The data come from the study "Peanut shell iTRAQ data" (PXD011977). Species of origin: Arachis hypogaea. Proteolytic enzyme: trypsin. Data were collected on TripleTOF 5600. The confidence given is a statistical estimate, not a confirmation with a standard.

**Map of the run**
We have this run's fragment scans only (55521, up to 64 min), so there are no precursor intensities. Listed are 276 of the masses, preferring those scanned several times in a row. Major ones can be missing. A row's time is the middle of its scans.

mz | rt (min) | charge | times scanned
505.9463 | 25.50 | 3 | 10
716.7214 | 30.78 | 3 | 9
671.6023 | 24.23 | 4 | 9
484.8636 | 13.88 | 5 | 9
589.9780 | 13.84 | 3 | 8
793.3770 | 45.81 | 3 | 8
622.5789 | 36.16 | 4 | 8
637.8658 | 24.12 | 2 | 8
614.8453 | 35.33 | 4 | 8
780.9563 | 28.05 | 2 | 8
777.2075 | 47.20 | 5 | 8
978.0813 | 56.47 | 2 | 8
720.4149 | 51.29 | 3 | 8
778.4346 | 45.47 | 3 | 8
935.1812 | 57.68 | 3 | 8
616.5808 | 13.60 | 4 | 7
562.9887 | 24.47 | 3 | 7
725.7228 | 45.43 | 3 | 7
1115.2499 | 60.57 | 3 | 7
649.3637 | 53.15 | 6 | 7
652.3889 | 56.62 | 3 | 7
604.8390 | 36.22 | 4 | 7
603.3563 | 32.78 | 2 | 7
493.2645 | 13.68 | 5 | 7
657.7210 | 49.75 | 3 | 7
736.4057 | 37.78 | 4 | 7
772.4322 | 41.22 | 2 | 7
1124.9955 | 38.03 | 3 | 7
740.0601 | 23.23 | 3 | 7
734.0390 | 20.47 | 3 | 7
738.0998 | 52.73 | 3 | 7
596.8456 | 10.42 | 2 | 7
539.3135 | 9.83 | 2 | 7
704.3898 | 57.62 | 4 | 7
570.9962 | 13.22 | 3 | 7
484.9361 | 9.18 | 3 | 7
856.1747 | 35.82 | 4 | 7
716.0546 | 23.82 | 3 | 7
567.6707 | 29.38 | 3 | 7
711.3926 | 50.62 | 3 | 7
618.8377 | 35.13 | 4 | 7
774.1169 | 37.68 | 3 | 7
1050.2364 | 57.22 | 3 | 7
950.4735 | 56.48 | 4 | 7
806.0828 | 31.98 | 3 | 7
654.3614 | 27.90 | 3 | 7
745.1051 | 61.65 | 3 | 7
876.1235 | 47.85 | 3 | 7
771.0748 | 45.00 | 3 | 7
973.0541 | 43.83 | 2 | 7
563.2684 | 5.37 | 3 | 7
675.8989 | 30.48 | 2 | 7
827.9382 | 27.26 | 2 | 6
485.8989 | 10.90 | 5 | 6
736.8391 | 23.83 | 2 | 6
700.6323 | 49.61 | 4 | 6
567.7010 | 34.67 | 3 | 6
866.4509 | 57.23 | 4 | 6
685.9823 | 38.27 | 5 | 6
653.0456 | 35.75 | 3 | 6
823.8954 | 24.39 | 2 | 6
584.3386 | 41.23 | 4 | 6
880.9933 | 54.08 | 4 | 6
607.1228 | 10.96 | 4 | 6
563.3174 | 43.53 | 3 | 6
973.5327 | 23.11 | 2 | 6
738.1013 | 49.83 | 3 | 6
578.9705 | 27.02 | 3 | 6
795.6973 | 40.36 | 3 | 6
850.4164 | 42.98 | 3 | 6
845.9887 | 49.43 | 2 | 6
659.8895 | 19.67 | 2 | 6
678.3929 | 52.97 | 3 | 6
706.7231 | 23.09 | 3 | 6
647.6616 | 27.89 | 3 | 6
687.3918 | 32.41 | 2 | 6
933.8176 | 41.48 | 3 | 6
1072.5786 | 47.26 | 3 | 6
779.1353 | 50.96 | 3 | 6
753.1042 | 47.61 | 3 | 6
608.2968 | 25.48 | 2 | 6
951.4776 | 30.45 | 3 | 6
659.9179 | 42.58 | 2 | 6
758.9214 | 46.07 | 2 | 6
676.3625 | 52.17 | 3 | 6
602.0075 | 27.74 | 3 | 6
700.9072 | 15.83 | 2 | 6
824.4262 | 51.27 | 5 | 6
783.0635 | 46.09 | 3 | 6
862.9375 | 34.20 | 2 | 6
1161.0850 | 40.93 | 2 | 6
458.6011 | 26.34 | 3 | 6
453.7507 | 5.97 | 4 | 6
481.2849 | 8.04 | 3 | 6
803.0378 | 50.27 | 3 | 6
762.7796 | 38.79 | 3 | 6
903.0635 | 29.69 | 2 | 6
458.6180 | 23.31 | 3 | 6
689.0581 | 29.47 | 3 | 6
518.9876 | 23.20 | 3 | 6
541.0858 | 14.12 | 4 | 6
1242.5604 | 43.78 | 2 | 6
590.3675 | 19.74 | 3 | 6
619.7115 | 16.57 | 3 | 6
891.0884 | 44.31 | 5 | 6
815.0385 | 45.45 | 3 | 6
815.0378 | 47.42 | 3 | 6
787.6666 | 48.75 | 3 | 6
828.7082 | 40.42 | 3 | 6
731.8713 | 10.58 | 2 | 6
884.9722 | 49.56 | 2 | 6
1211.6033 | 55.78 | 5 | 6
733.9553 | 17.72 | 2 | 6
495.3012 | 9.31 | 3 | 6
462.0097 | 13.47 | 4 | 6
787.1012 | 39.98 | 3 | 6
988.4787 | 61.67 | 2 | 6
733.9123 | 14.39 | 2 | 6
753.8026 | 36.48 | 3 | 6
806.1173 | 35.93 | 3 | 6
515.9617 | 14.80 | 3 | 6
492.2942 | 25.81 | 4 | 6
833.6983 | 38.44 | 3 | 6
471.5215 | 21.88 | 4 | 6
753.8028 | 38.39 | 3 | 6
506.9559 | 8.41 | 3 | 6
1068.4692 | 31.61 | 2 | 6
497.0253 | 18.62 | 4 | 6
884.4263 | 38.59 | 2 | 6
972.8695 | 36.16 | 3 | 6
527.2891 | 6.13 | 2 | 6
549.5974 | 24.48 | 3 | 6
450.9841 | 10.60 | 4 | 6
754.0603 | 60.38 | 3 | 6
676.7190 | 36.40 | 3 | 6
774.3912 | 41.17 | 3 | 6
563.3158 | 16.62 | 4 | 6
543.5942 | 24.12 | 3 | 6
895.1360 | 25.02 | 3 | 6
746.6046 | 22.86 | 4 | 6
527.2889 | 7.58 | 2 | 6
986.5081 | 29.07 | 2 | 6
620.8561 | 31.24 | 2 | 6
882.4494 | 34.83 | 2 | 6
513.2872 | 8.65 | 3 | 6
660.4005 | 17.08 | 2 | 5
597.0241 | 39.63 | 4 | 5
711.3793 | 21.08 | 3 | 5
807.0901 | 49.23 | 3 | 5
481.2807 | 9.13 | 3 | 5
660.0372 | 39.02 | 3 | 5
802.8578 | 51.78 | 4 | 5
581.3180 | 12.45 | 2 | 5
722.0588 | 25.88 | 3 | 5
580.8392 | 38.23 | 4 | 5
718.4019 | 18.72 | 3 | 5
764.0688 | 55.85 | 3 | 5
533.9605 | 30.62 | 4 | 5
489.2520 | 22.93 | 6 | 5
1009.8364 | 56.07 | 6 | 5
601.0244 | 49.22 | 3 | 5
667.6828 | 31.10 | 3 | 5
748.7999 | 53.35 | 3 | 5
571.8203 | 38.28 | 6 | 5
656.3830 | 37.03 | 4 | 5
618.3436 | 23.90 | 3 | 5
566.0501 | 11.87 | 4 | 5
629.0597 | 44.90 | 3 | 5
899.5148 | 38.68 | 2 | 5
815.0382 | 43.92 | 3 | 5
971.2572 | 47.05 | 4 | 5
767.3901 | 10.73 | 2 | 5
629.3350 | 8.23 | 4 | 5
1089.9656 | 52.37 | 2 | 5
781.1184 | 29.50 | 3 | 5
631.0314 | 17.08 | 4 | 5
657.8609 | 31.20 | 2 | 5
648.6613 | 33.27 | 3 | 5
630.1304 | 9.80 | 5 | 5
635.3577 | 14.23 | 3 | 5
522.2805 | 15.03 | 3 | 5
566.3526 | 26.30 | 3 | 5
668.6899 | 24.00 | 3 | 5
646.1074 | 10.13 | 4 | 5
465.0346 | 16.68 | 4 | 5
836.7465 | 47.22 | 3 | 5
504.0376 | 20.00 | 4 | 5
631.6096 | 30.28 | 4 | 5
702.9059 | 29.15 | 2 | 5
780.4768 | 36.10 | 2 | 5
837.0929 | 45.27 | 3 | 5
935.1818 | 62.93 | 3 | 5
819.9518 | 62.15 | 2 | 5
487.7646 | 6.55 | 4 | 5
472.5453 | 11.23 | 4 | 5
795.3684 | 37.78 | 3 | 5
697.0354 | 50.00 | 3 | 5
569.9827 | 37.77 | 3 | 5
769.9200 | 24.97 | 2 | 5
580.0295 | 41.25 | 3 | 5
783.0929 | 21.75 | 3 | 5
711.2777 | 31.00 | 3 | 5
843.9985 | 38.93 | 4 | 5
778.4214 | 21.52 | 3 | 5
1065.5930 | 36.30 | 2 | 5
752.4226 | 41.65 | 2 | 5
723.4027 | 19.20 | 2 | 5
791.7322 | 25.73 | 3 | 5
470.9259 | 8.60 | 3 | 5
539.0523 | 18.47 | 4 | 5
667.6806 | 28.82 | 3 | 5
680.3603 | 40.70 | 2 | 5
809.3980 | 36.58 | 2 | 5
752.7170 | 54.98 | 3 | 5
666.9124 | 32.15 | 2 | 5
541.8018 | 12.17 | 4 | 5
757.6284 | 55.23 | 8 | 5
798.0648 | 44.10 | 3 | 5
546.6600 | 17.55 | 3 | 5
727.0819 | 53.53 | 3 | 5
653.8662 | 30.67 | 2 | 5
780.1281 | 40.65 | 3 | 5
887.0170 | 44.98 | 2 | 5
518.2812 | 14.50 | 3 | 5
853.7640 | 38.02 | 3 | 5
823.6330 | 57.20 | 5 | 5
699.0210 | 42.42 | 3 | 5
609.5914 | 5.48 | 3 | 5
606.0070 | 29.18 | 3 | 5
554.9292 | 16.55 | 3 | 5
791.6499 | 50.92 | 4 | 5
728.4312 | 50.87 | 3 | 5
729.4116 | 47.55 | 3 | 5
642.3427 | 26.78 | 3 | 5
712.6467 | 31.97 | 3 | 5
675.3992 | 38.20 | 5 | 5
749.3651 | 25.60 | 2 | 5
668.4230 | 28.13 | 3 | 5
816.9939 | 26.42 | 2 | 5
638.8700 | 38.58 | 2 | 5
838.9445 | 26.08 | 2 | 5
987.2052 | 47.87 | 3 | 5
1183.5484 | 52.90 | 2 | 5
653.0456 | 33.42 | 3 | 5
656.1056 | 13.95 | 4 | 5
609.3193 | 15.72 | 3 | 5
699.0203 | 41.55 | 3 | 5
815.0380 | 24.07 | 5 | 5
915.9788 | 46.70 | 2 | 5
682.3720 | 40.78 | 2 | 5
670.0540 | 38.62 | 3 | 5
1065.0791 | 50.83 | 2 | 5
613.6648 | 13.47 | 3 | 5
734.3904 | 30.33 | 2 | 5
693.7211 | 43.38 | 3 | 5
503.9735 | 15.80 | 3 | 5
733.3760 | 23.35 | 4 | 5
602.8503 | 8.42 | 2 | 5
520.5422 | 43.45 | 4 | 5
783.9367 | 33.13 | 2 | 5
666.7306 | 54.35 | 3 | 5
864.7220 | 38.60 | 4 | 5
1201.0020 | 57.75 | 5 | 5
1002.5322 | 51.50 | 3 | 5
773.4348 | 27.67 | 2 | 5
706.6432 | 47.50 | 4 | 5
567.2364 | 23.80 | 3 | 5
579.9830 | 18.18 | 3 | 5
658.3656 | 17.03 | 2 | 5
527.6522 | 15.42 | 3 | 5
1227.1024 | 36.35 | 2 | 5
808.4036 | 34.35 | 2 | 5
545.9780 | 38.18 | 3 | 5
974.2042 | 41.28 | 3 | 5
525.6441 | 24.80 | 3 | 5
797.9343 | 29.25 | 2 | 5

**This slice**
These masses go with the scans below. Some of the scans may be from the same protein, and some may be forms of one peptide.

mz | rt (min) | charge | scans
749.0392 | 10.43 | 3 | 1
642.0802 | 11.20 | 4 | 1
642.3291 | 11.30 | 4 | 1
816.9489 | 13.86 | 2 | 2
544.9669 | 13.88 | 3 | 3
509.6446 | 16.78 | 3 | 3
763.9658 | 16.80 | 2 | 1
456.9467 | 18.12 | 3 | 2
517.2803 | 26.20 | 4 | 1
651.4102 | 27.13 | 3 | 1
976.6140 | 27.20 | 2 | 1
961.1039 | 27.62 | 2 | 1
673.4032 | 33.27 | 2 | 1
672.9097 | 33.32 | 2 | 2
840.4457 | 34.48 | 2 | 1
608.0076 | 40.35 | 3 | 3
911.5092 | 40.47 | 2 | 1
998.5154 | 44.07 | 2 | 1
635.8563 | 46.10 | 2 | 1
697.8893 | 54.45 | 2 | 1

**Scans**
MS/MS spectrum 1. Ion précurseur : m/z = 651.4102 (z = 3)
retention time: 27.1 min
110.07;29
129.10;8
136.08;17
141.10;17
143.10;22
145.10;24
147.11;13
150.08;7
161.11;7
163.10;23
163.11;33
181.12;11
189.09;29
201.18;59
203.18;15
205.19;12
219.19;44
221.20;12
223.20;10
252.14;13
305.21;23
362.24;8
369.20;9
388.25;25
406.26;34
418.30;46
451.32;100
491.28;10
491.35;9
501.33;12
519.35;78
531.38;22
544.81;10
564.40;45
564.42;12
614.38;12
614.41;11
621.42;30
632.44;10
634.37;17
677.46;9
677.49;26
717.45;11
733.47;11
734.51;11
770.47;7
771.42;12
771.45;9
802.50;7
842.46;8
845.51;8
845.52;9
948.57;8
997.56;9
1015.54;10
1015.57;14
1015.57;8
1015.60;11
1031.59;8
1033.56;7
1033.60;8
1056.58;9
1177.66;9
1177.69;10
Peak annotations: 451.32 (y1), 564.40 (y2), 621.42 (y3), 734.51 (y4), 406.26 (b1), 519.35 (b2), 717.45 (b4), 845.51 (b6), 1033.60 (b8), 501.33 (b2-H2O), 770.47 (b5-H2O), 1015.57 (b8-H2O), 491.35 (a2), 305.21 (cleaved tag)
What it could be:
1) (itraq8)-TIPTAGSTLALGIK(itraq8) isolated at M+1: very high, 99%

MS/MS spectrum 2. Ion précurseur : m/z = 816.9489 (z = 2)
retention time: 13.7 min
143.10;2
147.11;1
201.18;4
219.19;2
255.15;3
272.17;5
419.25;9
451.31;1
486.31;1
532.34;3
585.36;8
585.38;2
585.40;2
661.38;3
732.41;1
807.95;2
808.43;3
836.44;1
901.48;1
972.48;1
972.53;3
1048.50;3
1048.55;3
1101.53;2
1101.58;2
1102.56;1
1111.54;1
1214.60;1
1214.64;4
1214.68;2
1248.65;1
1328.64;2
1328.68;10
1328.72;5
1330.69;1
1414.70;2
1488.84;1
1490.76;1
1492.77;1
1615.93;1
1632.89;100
Peak annotations: 272.17 (y2), 486.31 (y4), 585.36 (y5), 901.48 (y8), 1101.53 (y10), 1214.64 (y11), 419.25 (b1), 532.34 (b2), 661.38 (b3), 732.41 (b4), 1048.50 (b7), 1248.65 (b9), 255.15 (y2-NH3), 807.95 (parent-H2O^2+), 808.43 (parent-NH3^2+), 1632.89 (parent)
What it could be:
1) (itraq8)-NLEASNDVTIPR: very high, 99%

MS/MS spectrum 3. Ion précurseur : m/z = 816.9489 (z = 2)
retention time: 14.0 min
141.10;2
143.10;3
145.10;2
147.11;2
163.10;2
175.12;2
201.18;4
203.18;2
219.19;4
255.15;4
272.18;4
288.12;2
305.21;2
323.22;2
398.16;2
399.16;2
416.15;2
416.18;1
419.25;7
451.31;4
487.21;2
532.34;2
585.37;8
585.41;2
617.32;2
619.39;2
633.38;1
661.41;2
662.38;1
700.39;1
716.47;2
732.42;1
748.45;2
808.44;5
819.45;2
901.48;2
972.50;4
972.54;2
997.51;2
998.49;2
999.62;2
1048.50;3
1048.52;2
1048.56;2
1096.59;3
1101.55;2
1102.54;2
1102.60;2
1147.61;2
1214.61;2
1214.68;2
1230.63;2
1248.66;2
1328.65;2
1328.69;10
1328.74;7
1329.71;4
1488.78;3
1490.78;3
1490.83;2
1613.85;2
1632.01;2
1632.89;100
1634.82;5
The same precursor as scan 2 and at about the same time. Shared peaks include that scan's b1, b2, b4, b7, y5, y8 and y10.
Peak annotations: 175.12 (y1), 585.37 (y5), 700.39 (y6), 901.48 (y8), 972.50 (y9), 1101.55 (y10), 419.25 (b1), 532.34 (b2), 732.42 (b4), 819.45 (b5), 1048.52 (b7), 1147.61 (b8), 255.15 (y2-NH3), 1230.63 (b9-H2O), 633.38 (a3), 808.44 (parent-NH3^2+), 1632.89 (parent)
What it could be:
1) (itraq8)-NLEASNDVTIPR: very high, 99%

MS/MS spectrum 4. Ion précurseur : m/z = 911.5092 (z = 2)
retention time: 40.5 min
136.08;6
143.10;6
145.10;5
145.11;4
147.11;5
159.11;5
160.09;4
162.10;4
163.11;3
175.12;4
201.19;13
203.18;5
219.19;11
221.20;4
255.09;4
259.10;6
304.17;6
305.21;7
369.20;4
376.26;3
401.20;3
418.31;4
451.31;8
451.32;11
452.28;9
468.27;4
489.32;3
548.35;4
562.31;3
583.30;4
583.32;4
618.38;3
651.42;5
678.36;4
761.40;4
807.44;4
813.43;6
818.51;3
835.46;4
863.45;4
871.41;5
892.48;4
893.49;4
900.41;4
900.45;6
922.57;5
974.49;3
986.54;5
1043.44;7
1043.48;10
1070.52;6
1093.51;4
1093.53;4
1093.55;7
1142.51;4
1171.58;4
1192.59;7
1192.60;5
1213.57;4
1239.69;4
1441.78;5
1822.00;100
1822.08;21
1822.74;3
Peak annotations: 451.32 (y1), 1239.69 (y9), 452.28 (b1), 583.32 (b2), 1070.52 (b7), 1171.58 (b8), 1822.00 (parent)
What it could be:
1) (itraq8)-FMAMN(deam)GLTSLK(itraq8): very low, 35%

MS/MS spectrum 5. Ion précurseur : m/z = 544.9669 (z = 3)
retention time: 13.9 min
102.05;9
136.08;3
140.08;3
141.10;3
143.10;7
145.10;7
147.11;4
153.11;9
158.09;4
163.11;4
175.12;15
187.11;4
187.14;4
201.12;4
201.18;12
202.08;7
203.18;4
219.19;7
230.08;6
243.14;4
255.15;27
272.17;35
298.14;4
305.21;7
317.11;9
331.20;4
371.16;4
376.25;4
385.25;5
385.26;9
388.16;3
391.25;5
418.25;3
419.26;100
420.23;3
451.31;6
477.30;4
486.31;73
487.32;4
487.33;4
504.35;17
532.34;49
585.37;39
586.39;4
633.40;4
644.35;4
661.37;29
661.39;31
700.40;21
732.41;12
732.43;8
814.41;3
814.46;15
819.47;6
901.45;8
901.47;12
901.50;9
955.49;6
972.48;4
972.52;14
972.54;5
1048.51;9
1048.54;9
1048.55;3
Same neutral mass as scan 2, in a different charge state and at about the same time. Shared peaks include that scan's b2, b3, b4, b7, y2, y4, y5 and y8.
Peak annotations: 175.12 (y1), 272.17 (y2), 486.31 (y4), 585.37 (y5), 700.40 (y6), 814.46 (y7), 901.47 (y8), 972.52 (y9), 419.26 (b1), 532.34 (b2), 661.39 (b3), 732.41 (b4), 1048.51 (b7), 158.09 (y1-NH3), 255.15 (y2-NH3), 955.49 (y9-NH3), 644.35 (b3-NH3), 391.25 (a1), 504.35 (a2), 633.40 (a3), 201.12 (int VT), 202.08 (int SN), 230.08 (int ND), 243.14 (int LE), 317.11 (int SND), 102.05 (imm E), 305.21 (cleaved tag)
What it could be:
1) (itraq8)-NLEASNDVTIPR: very high, 99%

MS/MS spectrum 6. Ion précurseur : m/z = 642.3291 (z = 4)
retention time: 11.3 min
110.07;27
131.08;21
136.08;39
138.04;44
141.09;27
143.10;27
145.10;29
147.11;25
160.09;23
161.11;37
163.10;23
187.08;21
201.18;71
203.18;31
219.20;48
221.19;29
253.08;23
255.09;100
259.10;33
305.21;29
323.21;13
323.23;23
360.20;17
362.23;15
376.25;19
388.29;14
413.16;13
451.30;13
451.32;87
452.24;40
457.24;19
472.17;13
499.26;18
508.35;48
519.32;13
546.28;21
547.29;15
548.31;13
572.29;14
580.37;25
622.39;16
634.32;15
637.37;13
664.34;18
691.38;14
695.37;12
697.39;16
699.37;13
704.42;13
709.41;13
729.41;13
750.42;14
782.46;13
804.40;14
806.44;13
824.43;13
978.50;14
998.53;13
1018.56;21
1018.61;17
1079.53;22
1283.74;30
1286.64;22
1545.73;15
Peak annotations: 451.32 (y1), 622.39 (y3), 709.41 (y4), 499.26 (y8^2+), 452.24 (b1), 824.43 (b5), 305.21 (cleaved tag)
What it could be:
1) (itraq8)-M(ox)VGESADSVTATVGSGSSGNK(itraq8) isolated at M+1: low, 50%

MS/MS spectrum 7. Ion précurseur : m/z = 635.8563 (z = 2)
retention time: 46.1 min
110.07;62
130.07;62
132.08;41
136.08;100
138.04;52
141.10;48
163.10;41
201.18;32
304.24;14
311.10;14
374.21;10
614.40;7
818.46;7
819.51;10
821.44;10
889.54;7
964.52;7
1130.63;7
Peak annotations: no assignments
What it could be: unidentified

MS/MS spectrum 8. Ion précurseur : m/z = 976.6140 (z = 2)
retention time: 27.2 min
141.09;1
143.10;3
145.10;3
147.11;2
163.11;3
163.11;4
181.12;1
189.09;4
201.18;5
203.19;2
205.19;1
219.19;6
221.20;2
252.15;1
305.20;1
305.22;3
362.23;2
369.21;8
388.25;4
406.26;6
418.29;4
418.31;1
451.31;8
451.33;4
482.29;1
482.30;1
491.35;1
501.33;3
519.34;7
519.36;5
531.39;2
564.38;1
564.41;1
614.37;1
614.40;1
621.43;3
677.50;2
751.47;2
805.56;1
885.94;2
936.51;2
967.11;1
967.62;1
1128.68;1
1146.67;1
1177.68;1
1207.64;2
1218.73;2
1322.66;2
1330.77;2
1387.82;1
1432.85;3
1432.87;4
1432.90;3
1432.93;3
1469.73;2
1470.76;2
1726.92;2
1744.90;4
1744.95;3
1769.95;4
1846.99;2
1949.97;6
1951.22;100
Peak annotations: 451.31 (y1), 564.41 (y2), 621.43 (y3), 1432.87 (y12), 406.26 (b1), 519.34 (b2), 1146.67 (b9), 1330.77 (b11), 1387.82 (b12), 501.33 (b2-H2O), 491.35 (a2), 967.11 (parent-H2O^2+)
What it could be:
1) (itraq8)-TIPTAGSTLALGIK(itraq8) isolated at M+1: moderate, 75%

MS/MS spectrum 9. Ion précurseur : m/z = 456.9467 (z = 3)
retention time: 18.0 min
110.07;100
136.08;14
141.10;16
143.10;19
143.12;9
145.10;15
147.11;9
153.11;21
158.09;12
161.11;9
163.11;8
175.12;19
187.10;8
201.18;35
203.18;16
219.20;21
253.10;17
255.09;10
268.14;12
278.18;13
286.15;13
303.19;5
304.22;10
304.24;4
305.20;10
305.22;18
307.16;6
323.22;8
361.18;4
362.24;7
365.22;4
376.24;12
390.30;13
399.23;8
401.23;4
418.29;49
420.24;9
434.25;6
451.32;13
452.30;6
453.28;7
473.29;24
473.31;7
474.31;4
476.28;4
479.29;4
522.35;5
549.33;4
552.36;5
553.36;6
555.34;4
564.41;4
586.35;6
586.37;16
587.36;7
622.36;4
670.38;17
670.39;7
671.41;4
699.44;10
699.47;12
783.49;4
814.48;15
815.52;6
Peak annotations: 175.12 (y1), 473.29 (y4), 586.37 (y5), 699.44 (y6), 814.48 (y7), 476.28 (y8^2+), 418.29 (b1), 278.18 (b2^2+), 670.38 (b3), 158.09 (y1-NH3), 286.15 (y2-NH3), 399.23 (y3-NH3), 390.30 (a1), 110.07 (imm H), 305.22 (cleaved tag)
What it could be:
1) (itraq8)-IHDLIGIQR: very high, 99%

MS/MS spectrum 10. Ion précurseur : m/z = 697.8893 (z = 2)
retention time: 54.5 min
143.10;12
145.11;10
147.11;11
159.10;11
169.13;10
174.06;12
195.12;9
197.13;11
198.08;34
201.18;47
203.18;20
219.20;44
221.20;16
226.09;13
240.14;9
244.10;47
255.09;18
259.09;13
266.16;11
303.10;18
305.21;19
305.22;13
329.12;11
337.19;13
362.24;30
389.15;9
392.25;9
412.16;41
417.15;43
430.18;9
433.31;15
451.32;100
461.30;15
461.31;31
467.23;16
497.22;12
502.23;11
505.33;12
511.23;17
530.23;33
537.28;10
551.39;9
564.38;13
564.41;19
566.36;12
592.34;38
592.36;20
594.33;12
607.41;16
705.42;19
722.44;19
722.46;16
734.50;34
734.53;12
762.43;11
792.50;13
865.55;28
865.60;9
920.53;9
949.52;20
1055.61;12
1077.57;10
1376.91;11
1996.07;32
Peak annotations: 451.32 (y1), 564.41 (y2), 734.50 (y4), 865.55 (y5), 174.06 (b1), 303.10 (b2), 417.15 (b3), 530.23 (b4), 433.31 (y1-H2O), 389.15 (a3)
What it could be:
1) (ac)-MENIMGLIK(itraq8): very high, 99%

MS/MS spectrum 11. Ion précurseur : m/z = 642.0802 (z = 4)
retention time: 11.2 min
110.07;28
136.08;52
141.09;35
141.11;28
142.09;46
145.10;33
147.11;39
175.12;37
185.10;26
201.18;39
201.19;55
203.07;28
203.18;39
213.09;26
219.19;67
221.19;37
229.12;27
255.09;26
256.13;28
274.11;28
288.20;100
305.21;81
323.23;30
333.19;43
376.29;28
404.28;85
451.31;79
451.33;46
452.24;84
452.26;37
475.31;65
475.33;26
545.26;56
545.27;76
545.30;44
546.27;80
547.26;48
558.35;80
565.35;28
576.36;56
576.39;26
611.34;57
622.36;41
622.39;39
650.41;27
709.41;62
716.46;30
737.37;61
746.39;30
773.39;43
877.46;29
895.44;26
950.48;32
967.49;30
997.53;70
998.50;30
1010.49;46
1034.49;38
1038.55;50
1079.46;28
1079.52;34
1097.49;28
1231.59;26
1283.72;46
Peak annotations: 451.31 (y1), 565.35 (y2), 622.39 (y3), 709.41 (y4), 997.53 (y8), 452.24 (b1), 737.37 (b4), 895.44 (b6), 1010.49 (b7), 1097.49 (b8), 877.46 (b6-H2O), 1079.52 (b8-H2O), 305.21 (cleaved tag)
What it could be:
1) (itraq8)-M(ox)VGESADSVTATVGSGSSGNK(itraq8): very high, 99%

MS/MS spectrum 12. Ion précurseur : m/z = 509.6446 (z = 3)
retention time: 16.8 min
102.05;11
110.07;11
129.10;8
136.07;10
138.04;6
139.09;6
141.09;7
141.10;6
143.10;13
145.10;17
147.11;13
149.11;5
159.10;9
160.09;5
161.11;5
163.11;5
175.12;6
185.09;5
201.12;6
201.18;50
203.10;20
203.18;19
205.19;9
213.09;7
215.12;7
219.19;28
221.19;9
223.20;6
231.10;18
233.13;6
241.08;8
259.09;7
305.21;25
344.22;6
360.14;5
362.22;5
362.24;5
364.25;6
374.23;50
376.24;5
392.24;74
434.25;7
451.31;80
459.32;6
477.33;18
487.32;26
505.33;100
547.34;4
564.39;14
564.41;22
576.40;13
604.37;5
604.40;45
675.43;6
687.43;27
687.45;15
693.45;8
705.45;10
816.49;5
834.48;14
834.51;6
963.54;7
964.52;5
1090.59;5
Peak annotations: 451.31 (y1), 564.41 (y2), 693.45 (y3), 392.24 (b1), 505.33 (b2), 604.40 (b3), 705.45 (b4), 834.48 (b5), 963.54 (b6), 675.43 (y3-H2O), 487.32 (b2-H2O), 687.43 (b4-H2O), 816.49 (b5-H2O), 364.25 (a1), 477.33 (a2), 576.40 (a3), 201.12 (int VT), 203.10 (int TE-CO), 213.09 (int TE-H2O), 231.10 (int TE), 241.08 (int EE-H2O), 259.09 (int EE), 360.14 (int TEE), 102.05 (imm E)
What it could be:
1) (itraq8)-SLVTEELK(itraq8): moderate, 75%
2) (itraq8)-SLVTEEIK(itraq8): very low, 20%

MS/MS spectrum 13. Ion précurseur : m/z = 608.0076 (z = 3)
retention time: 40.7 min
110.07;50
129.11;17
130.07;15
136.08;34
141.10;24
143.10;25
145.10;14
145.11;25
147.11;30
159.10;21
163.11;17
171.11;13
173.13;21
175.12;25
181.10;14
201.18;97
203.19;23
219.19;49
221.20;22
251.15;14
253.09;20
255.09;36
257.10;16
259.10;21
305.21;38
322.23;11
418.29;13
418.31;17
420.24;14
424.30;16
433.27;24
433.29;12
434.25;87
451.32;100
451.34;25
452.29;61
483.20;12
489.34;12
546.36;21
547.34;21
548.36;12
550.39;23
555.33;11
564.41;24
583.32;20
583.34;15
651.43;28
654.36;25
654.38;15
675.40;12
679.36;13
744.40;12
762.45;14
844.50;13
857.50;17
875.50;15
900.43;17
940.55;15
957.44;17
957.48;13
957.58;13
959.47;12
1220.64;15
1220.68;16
Peak annotations: 451.32 (y1), 564.41 (y2), 651.43 (y3), 433.29 (y5^2+), 452.29 (b1), 583.32 (b2), 654.36 (b3), 900.43 (b5), 957.44 (b6), 555.33 (a2), 305.21 (cleaved tag)
What it could be:
1) (itraq8)-FMAMN(deam)GLTSLK(itraq8): very high, 98%

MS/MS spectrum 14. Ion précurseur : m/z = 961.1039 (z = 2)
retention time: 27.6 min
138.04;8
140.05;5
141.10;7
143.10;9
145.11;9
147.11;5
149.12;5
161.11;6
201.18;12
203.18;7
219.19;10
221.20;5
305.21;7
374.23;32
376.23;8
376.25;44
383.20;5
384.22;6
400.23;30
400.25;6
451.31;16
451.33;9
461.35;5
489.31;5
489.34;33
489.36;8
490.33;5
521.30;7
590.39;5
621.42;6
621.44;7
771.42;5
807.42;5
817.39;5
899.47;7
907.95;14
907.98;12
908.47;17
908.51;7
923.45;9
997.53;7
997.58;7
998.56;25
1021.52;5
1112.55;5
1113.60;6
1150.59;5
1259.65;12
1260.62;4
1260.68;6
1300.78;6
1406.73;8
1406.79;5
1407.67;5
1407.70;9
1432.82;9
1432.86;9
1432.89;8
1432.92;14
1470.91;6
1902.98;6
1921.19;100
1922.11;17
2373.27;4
Peak annotations: 451.31 (y1), 621.42 (y3), 1432.86 (y12), 376.25 (b1), 489.34 (b2), 1300.78 (b11), 1470.91 (b13), 461.35 (a2), 1921.19 (parent), 305.21 (cleaved tag)
What it could be:
1) (itraq8)-AIPTAGSTLALGIK(itraq8): high, 90%

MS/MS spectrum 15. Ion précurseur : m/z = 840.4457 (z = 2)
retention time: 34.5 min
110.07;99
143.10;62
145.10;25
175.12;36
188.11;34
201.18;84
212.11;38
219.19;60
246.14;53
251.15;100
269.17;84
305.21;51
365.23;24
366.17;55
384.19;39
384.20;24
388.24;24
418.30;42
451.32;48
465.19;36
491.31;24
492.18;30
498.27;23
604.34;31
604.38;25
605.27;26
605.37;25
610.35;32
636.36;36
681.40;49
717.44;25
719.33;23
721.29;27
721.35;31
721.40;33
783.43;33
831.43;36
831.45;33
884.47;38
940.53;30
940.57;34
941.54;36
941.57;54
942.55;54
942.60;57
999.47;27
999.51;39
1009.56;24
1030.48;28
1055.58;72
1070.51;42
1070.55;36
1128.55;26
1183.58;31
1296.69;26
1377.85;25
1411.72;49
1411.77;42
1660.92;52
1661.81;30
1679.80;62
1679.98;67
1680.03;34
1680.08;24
Peak annotations: 269.17 (y2), 384.19 (y3), 610.35 (y5), 681.40 (y6), 636.36 (b3), 783.43 (b4), 884.47 (b5), 999.51 (b6), 1070.55 (b7), 1296.69 (b9), 1411.72 (b10), 366.17 (y3-H2O), 831.43 (parent-H2O^2+), 110.07 (imm H), 305.21 (cleaved tag)
What it could be:
1) (itraq8)-TTEFTN(deam)AIIDHL: very high, 99%

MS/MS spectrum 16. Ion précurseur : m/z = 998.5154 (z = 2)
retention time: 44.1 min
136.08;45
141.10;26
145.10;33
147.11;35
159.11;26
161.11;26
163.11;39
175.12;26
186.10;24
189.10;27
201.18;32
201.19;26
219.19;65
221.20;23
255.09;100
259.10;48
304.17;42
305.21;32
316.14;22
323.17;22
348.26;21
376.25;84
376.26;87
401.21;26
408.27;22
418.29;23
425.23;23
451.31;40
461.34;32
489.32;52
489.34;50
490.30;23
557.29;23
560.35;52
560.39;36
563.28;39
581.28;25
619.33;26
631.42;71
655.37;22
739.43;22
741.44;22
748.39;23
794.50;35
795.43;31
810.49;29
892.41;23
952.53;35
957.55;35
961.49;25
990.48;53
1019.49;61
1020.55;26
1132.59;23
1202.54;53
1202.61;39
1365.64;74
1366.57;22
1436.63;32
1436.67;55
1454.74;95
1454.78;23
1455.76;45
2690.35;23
Peak annotations: 175.12 (y1), 619.33 (y5), 892.41 (y8), 1202.54 (y10), 1365.64 (y11), 1436.67 (y12), 376.25 (b1), 489.34 (b2), 560.39 (b3), 631.42 (b4), 957.55 (b6), 348.26 (a1), 461.34 (a2), 136.08 (imm Y)
What it could be:
1) (itraq8)-ALAAYYFGSEEAMIR: very high, 99%

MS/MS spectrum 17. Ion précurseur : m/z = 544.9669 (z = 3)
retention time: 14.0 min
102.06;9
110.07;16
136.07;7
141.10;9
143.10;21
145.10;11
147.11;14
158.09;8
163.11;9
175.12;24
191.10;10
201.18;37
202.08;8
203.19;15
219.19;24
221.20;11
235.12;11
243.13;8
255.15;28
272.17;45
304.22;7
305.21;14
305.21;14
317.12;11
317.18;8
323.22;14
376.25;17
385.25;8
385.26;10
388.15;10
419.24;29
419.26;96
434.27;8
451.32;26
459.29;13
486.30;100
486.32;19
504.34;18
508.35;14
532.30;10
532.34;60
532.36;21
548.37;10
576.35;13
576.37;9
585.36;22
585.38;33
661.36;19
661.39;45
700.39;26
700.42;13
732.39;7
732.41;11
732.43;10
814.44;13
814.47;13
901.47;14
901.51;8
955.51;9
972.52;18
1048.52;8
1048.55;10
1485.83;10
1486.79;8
Same precursor as scan 5 and at about the same time. Shared peaks include that scan's y1, y2, y4, y5, y6, y7, y8 and y9.
Peak annotations: 175.12 (y1), 272.17 (y2), 385.25 (y3), 486.30 (y4), 585.38 (y5), 700.39 (y6), 814.44 (y7), 901.47 (y8), 972.52 (y9), 419.26 (b1), 532.34 (b2), 661.39 (b3), 732.41 (b4), 1048.52 (b7), 158.09 (y1-NH3), 255.15 (y2-NH3), 504.34 (a2), 202.08 (int SN), 243.13 (int LE), 102.06 (imm E)
What it could be:
1) (itraq8)-NLEASNDVTIPR: very high, 99%

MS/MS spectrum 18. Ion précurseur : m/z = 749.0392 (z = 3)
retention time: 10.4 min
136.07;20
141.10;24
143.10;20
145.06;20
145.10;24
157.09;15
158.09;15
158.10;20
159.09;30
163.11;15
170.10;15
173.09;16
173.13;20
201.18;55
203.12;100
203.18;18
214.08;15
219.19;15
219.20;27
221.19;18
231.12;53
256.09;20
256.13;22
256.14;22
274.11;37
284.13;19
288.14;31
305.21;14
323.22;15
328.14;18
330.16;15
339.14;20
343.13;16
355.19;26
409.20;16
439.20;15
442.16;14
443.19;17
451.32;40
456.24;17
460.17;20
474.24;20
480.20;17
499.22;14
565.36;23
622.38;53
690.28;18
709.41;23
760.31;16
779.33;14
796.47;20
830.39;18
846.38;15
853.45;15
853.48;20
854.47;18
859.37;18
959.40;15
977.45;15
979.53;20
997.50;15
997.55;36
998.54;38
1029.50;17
Relative to scan 11, this peptide measures about 320.20 Da lighter. The peaks in common include scan 11's y1, y2, y3 and y4. Shifted by that mass: that scan's b7 to 690.28.
Peak annotations: 451.32 (y1), 565.36 (y2), 622.38 (y3), 709.41 (y4), 853.45 (y6), 231.12 (b2), 288.14 (b3), 690.28 (b7), 979.53 (y8-H2O), 959.40 (b10-H2O), 203.12 (a2), 256.09 (int GES-H2O), 274.11 (int GES)
What it could be:
1) MVGESADSVTATVGSGSSGNK(itraq8): high, 90%

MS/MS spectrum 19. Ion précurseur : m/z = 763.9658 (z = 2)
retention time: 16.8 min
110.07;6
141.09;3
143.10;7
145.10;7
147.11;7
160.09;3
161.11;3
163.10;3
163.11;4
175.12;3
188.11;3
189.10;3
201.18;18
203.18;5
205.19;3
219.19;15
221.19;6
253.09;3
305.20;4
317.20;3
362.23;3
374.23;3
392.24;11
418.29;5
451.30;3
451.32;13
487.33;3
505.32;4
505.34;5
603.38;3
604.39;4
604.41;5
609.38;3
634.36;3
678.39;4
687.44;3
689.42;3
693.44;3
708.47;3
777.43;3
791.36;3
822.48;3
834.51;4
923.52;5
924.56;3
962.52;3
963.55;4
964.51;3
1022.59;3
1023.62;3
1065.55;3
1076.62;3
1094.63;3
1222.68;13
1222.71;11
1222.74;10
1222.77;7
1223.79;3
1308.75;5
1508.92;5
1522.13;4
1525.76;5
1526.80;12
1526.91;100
Peak annotations: 451.32 (y1), 693.44 (y3), 822.48 (y4), 923.52 (y5), 1022.59 (y6), 392.24 (b1), 604.41 (b3), 1076.62 (b7), 687.44 (b4-H2O)
What it could be:
1) (itraq8)-SLVTEELK(itraq8): moderate, 70%
2) (itraq8)-SLVTEEIK(itraq8): very low, 20%

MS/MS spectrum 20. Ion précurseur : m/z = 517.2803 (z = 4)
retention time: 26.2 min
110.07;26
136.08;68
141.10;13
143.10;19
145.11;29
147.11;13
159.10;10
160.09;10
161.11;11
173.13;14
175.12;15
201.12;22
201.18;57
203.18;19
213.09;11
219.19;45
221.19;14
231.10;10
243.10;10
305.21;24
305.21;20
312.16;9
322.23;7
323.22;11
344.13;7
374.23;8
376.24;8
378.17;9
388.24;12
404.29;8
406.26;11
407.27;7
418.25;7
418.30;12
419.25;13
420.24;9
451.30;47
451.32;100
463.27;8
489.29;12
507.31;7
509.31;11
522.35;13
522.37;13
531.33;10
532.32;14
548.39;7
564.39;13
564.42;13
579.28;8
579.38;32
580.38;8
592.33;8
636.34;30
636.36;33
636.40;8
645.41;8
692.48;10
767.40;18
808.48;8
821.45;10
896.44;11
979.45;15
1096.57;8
Peak annotations: 451.32 (y1), 522.35 (y2), 579.38 (y3), 692.48 (y4), 406.26 (b1), 507.31 (b2), 636.34 (b3), 767.40 (b4), 896.44 (b5), 1096.57 (b7), 979.45 (b6-H2O), 378.17 (int VYD), 136.08 (imm Y), 305.21 (cleaved tag)
What it could be:
1) (itraq8)-TTEMETVYDLGAK(itraq8): very high, 99%

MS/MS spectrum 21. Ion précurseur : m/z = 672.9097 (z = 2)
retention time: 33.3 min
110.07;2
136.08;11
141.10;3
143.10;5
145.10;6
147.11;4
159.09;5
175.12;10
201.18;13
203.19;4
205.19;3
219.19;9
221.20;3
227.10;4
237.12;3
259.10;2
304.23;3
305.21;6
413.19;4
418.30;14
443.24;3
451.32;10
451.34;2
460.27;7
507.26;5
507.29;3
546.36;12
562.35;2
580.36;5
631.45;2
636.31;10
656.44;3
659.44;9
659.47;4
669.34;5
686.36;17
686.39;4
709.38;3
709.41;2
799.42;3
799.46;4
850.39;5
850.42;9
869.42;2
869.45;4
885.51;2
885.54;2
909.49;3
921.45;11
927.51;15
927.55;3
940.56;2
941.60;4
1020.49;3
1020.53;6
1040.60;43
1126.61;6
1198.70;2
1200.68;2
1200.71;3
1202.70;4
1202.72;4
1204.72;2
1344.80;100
Peak annotations: 175.12 (y1), 460.27 (y3), 686.36 (y5), 799.46 (y6), 927.51 (y7), 418.30 (b1), 546.36 (b2), 659.44 (b3), 885.54 (b5), 443.24 (y3-NH3), 669.34 (y5-NH3), 909.49 (y7-H2O), 631.45 (a3), 1344.80 (parent), 413.19 (int PEW), 159.09 (imm W), 305.21 (cleaved tag)
What it could be:
1) (itraq8)-LQIPEWVR: low, 60%

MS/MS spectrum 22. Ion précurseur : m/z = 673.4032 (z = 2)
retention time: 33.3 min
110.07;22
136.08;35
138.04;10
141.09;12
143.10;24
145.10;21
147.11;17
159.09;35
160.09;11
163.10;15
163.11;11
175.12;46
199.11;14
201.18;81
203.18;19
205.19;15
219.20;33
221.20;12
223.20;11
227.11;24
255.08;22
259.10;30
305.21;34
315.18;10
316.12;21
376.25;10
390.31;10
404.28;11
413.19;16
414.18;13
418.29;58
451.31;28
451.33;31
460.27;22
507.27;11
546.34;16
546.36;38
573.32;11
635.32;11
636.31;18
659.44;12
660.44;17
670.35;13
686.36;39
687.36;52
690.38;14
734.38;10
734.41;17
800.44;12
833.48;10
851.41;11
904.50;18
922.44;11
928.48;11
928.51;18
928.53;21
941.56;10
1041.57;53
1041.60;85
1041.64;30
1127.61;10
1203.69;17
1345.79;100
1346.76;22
Peak annotations: 175.12 (y1), 460.27 (y3), 686.36 (y5), 418.29 (b1), 546.36 (b2), 659.44 (b3), 390.31 (a1), 159.09 (imm W), 305.21 (cleaved tag), 687.36 (y5 iso1)
What it could be:
1) (itraq8)-LQIPEWVR isolated at M+1: high, 95%

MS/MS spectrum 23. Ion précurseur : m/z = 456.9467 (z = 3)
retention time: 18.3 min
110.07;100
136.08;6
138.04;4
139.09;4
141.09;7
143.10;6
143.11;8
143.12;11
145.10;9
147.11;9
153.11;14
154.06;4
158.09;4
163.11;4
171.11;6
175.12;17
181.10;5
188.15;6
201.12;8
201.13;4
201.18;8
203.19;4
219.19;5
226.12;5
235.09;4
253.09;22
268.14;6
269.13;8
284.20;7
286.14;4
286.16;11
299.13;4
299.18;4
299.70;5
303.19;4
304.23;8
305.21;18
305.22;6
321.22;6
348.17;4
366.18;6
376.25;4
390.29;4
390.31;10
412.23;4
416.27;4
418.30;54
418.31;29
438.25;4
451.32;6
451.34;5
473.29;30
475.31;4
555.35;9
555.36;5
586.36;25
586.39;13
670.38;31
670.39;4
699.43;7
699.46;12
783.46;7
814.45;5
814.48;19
The same precursor as scan 9 and at about the same time. The peaks in common include that scan's b1, b3, y1, y4, y5 and y7.
Peak annotations: 175.12 (y1), 416.27 (y3), 473.29 (y4), 586.36 (y5), 699.46 (y6), 814.48 (y7), 418.30 (b1), 555.36 (b2), 670.38 (b3), 783.46 (b4), 158.09 (y1-NH3), 390.31 (a1), 143.12 (int IG-CO), 171.11 (int IG), 253.09 (int HD), 284.20 (int LIG), 110.07 (imm H)
What it could be:
1) (itraq8)-IHDLIGIQR: very high, 99%

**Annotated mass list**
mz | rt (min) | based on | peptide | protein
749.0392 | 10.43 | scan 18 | MVGESADSVTATVGSGSSGNK(itraq8) | Clp R domain-containing protein (A0A445C1V2)
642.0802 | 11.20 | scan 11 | (itraq8)-M(ox)VGESADSVTATVGSGSSGNK(itraq8) | Clp R domain-containing protein (A0A445C1V2)
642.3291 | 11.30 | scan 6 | (itraq8)-M(ox)VGESADSVTATVGSGSSGNK(itraq8) isolated at M+1 (uncertain) | Clp R domain-containing protein (A0A445C1V2), if the peptide is right
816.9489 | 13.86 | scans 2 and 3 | (itraq8)-NLEASNDVTIPR | Histidine--tRNA ligase, cytoplasmic (A0A445DKF6)
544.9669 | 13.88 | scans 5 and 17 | (itraq8)-NLEASNDVTIPR | Histidine--tRNA ligase, cytoplasmic (A0A445DKF6)
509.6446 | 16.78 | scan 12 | (itraq8)-SLVTEELK(itraq8) (I or L uncertain) | Clp R domain-containing protein (A0A445C1V2)
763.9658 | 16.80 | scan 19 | (itraq8)-SLVTEELK(itraq8) (I or L uncertain) | Clp R domain-containing protein (A0A445C1V2)
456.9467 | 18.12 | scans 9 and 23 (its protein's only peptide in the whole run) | (itraq8)-IHDLIGIQR | Glutamate dehydrogenase (A0A445ARZ8) (rests on one peptide)
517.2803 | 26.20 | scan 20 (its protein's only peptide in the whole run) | (itraq8)-TTEMETVYDLGAK(itraq8) | RuvB-like helicase (A0A444YFM1) (rests on one peptide)
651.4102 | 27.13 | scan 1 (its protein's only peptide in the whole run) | (itraq8)-TIPTAGSTLALGIK(itraq8) isolated at M+1 | FYVE-type domain-containing protein (A0A444ZAX7) (rests on one peptide)
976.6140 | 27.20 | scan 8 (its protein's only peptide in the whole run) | (itraq8)-TIPTAGSTLALGIK(itraq8) isolated at M+1 (uncertain) | FYVE-type domain-containing protein (A0A444ZAX7), if the peptide is right (rests on one peptide)
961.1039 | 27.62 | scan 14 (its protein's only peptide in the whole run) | (itraq8)-AIPTAGSTLALGIK(itraq8) | a variant or close relative of FYVE-type domain-containing protein (A0A444ZAX7) (rests on one peptide)
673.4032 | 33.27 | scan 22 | (itraq8)-LQIPEWVR isolated at M+1 | Glycosyltransferase (A0A444ZAI1)
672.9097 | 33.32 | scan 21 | (itraq8)-LQIPEWVR (uncertain) | Glycosyltransferase (A0A444ZAI1), if the peptide is right
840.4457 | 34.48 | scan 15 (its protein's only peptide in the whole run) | (itraq8)-TTEFTN(deam)AIIDHL | Isopropylmalate dehydrogenase-like domain-containing protein (A0A445E6U6) (rests on one peptide)
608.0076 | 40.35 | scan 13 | (itraq8)-FMAMN(deam)GLTSLK(itraq8) | Histidine--tRNA ligase, cytoplasmic (A0A445DKF6)
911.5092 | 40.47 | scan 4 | (itraq8)-FMAMN(deam)GLTSLK(itraq8) (only a guess) | Histidine--tRNA ligase, cytoplasmic (A0A445DKF6), if the peptide is right
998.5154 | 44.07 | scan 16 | (itraq8)-ALAAYYFGSEEAMIR | Clp R domain-containing protein (A0A445C1V2)
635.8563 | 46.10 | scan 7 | unlabelled | -
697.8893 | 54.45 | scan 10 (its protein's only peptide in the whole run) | (ac)-MENIMGLIK(itraq8) | C2 domain-containing protein (A0A445DHA9) (rests on one peptide)

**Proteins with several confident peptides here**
- Scans 1 and 14: 2 peptides of FYVE-type domain-containing protein (Ahy_B04g068877, A0A444ZAX7) or of its close relatives. Scan 8 may belong here too.
- Scans 2, 3, 5, 13 and 17: 2 peptides of Histidine--tRNA ligase, cytoplasmic (Ahy_A04g021479, A0A445DKF6). These scans cover residues 522-532 and 851-862 of its 875 residues. Scan 4 may belong here too.
- Scans 11, 12, 16, 18 and 19: 3 peptides of Clp R domain-containing protein (Ahy_A08g041178, A0A445C1V2). These scans cover residues 266-286, 690-704 and 823-830 of its 958 residues. Scan 6 may belong here too.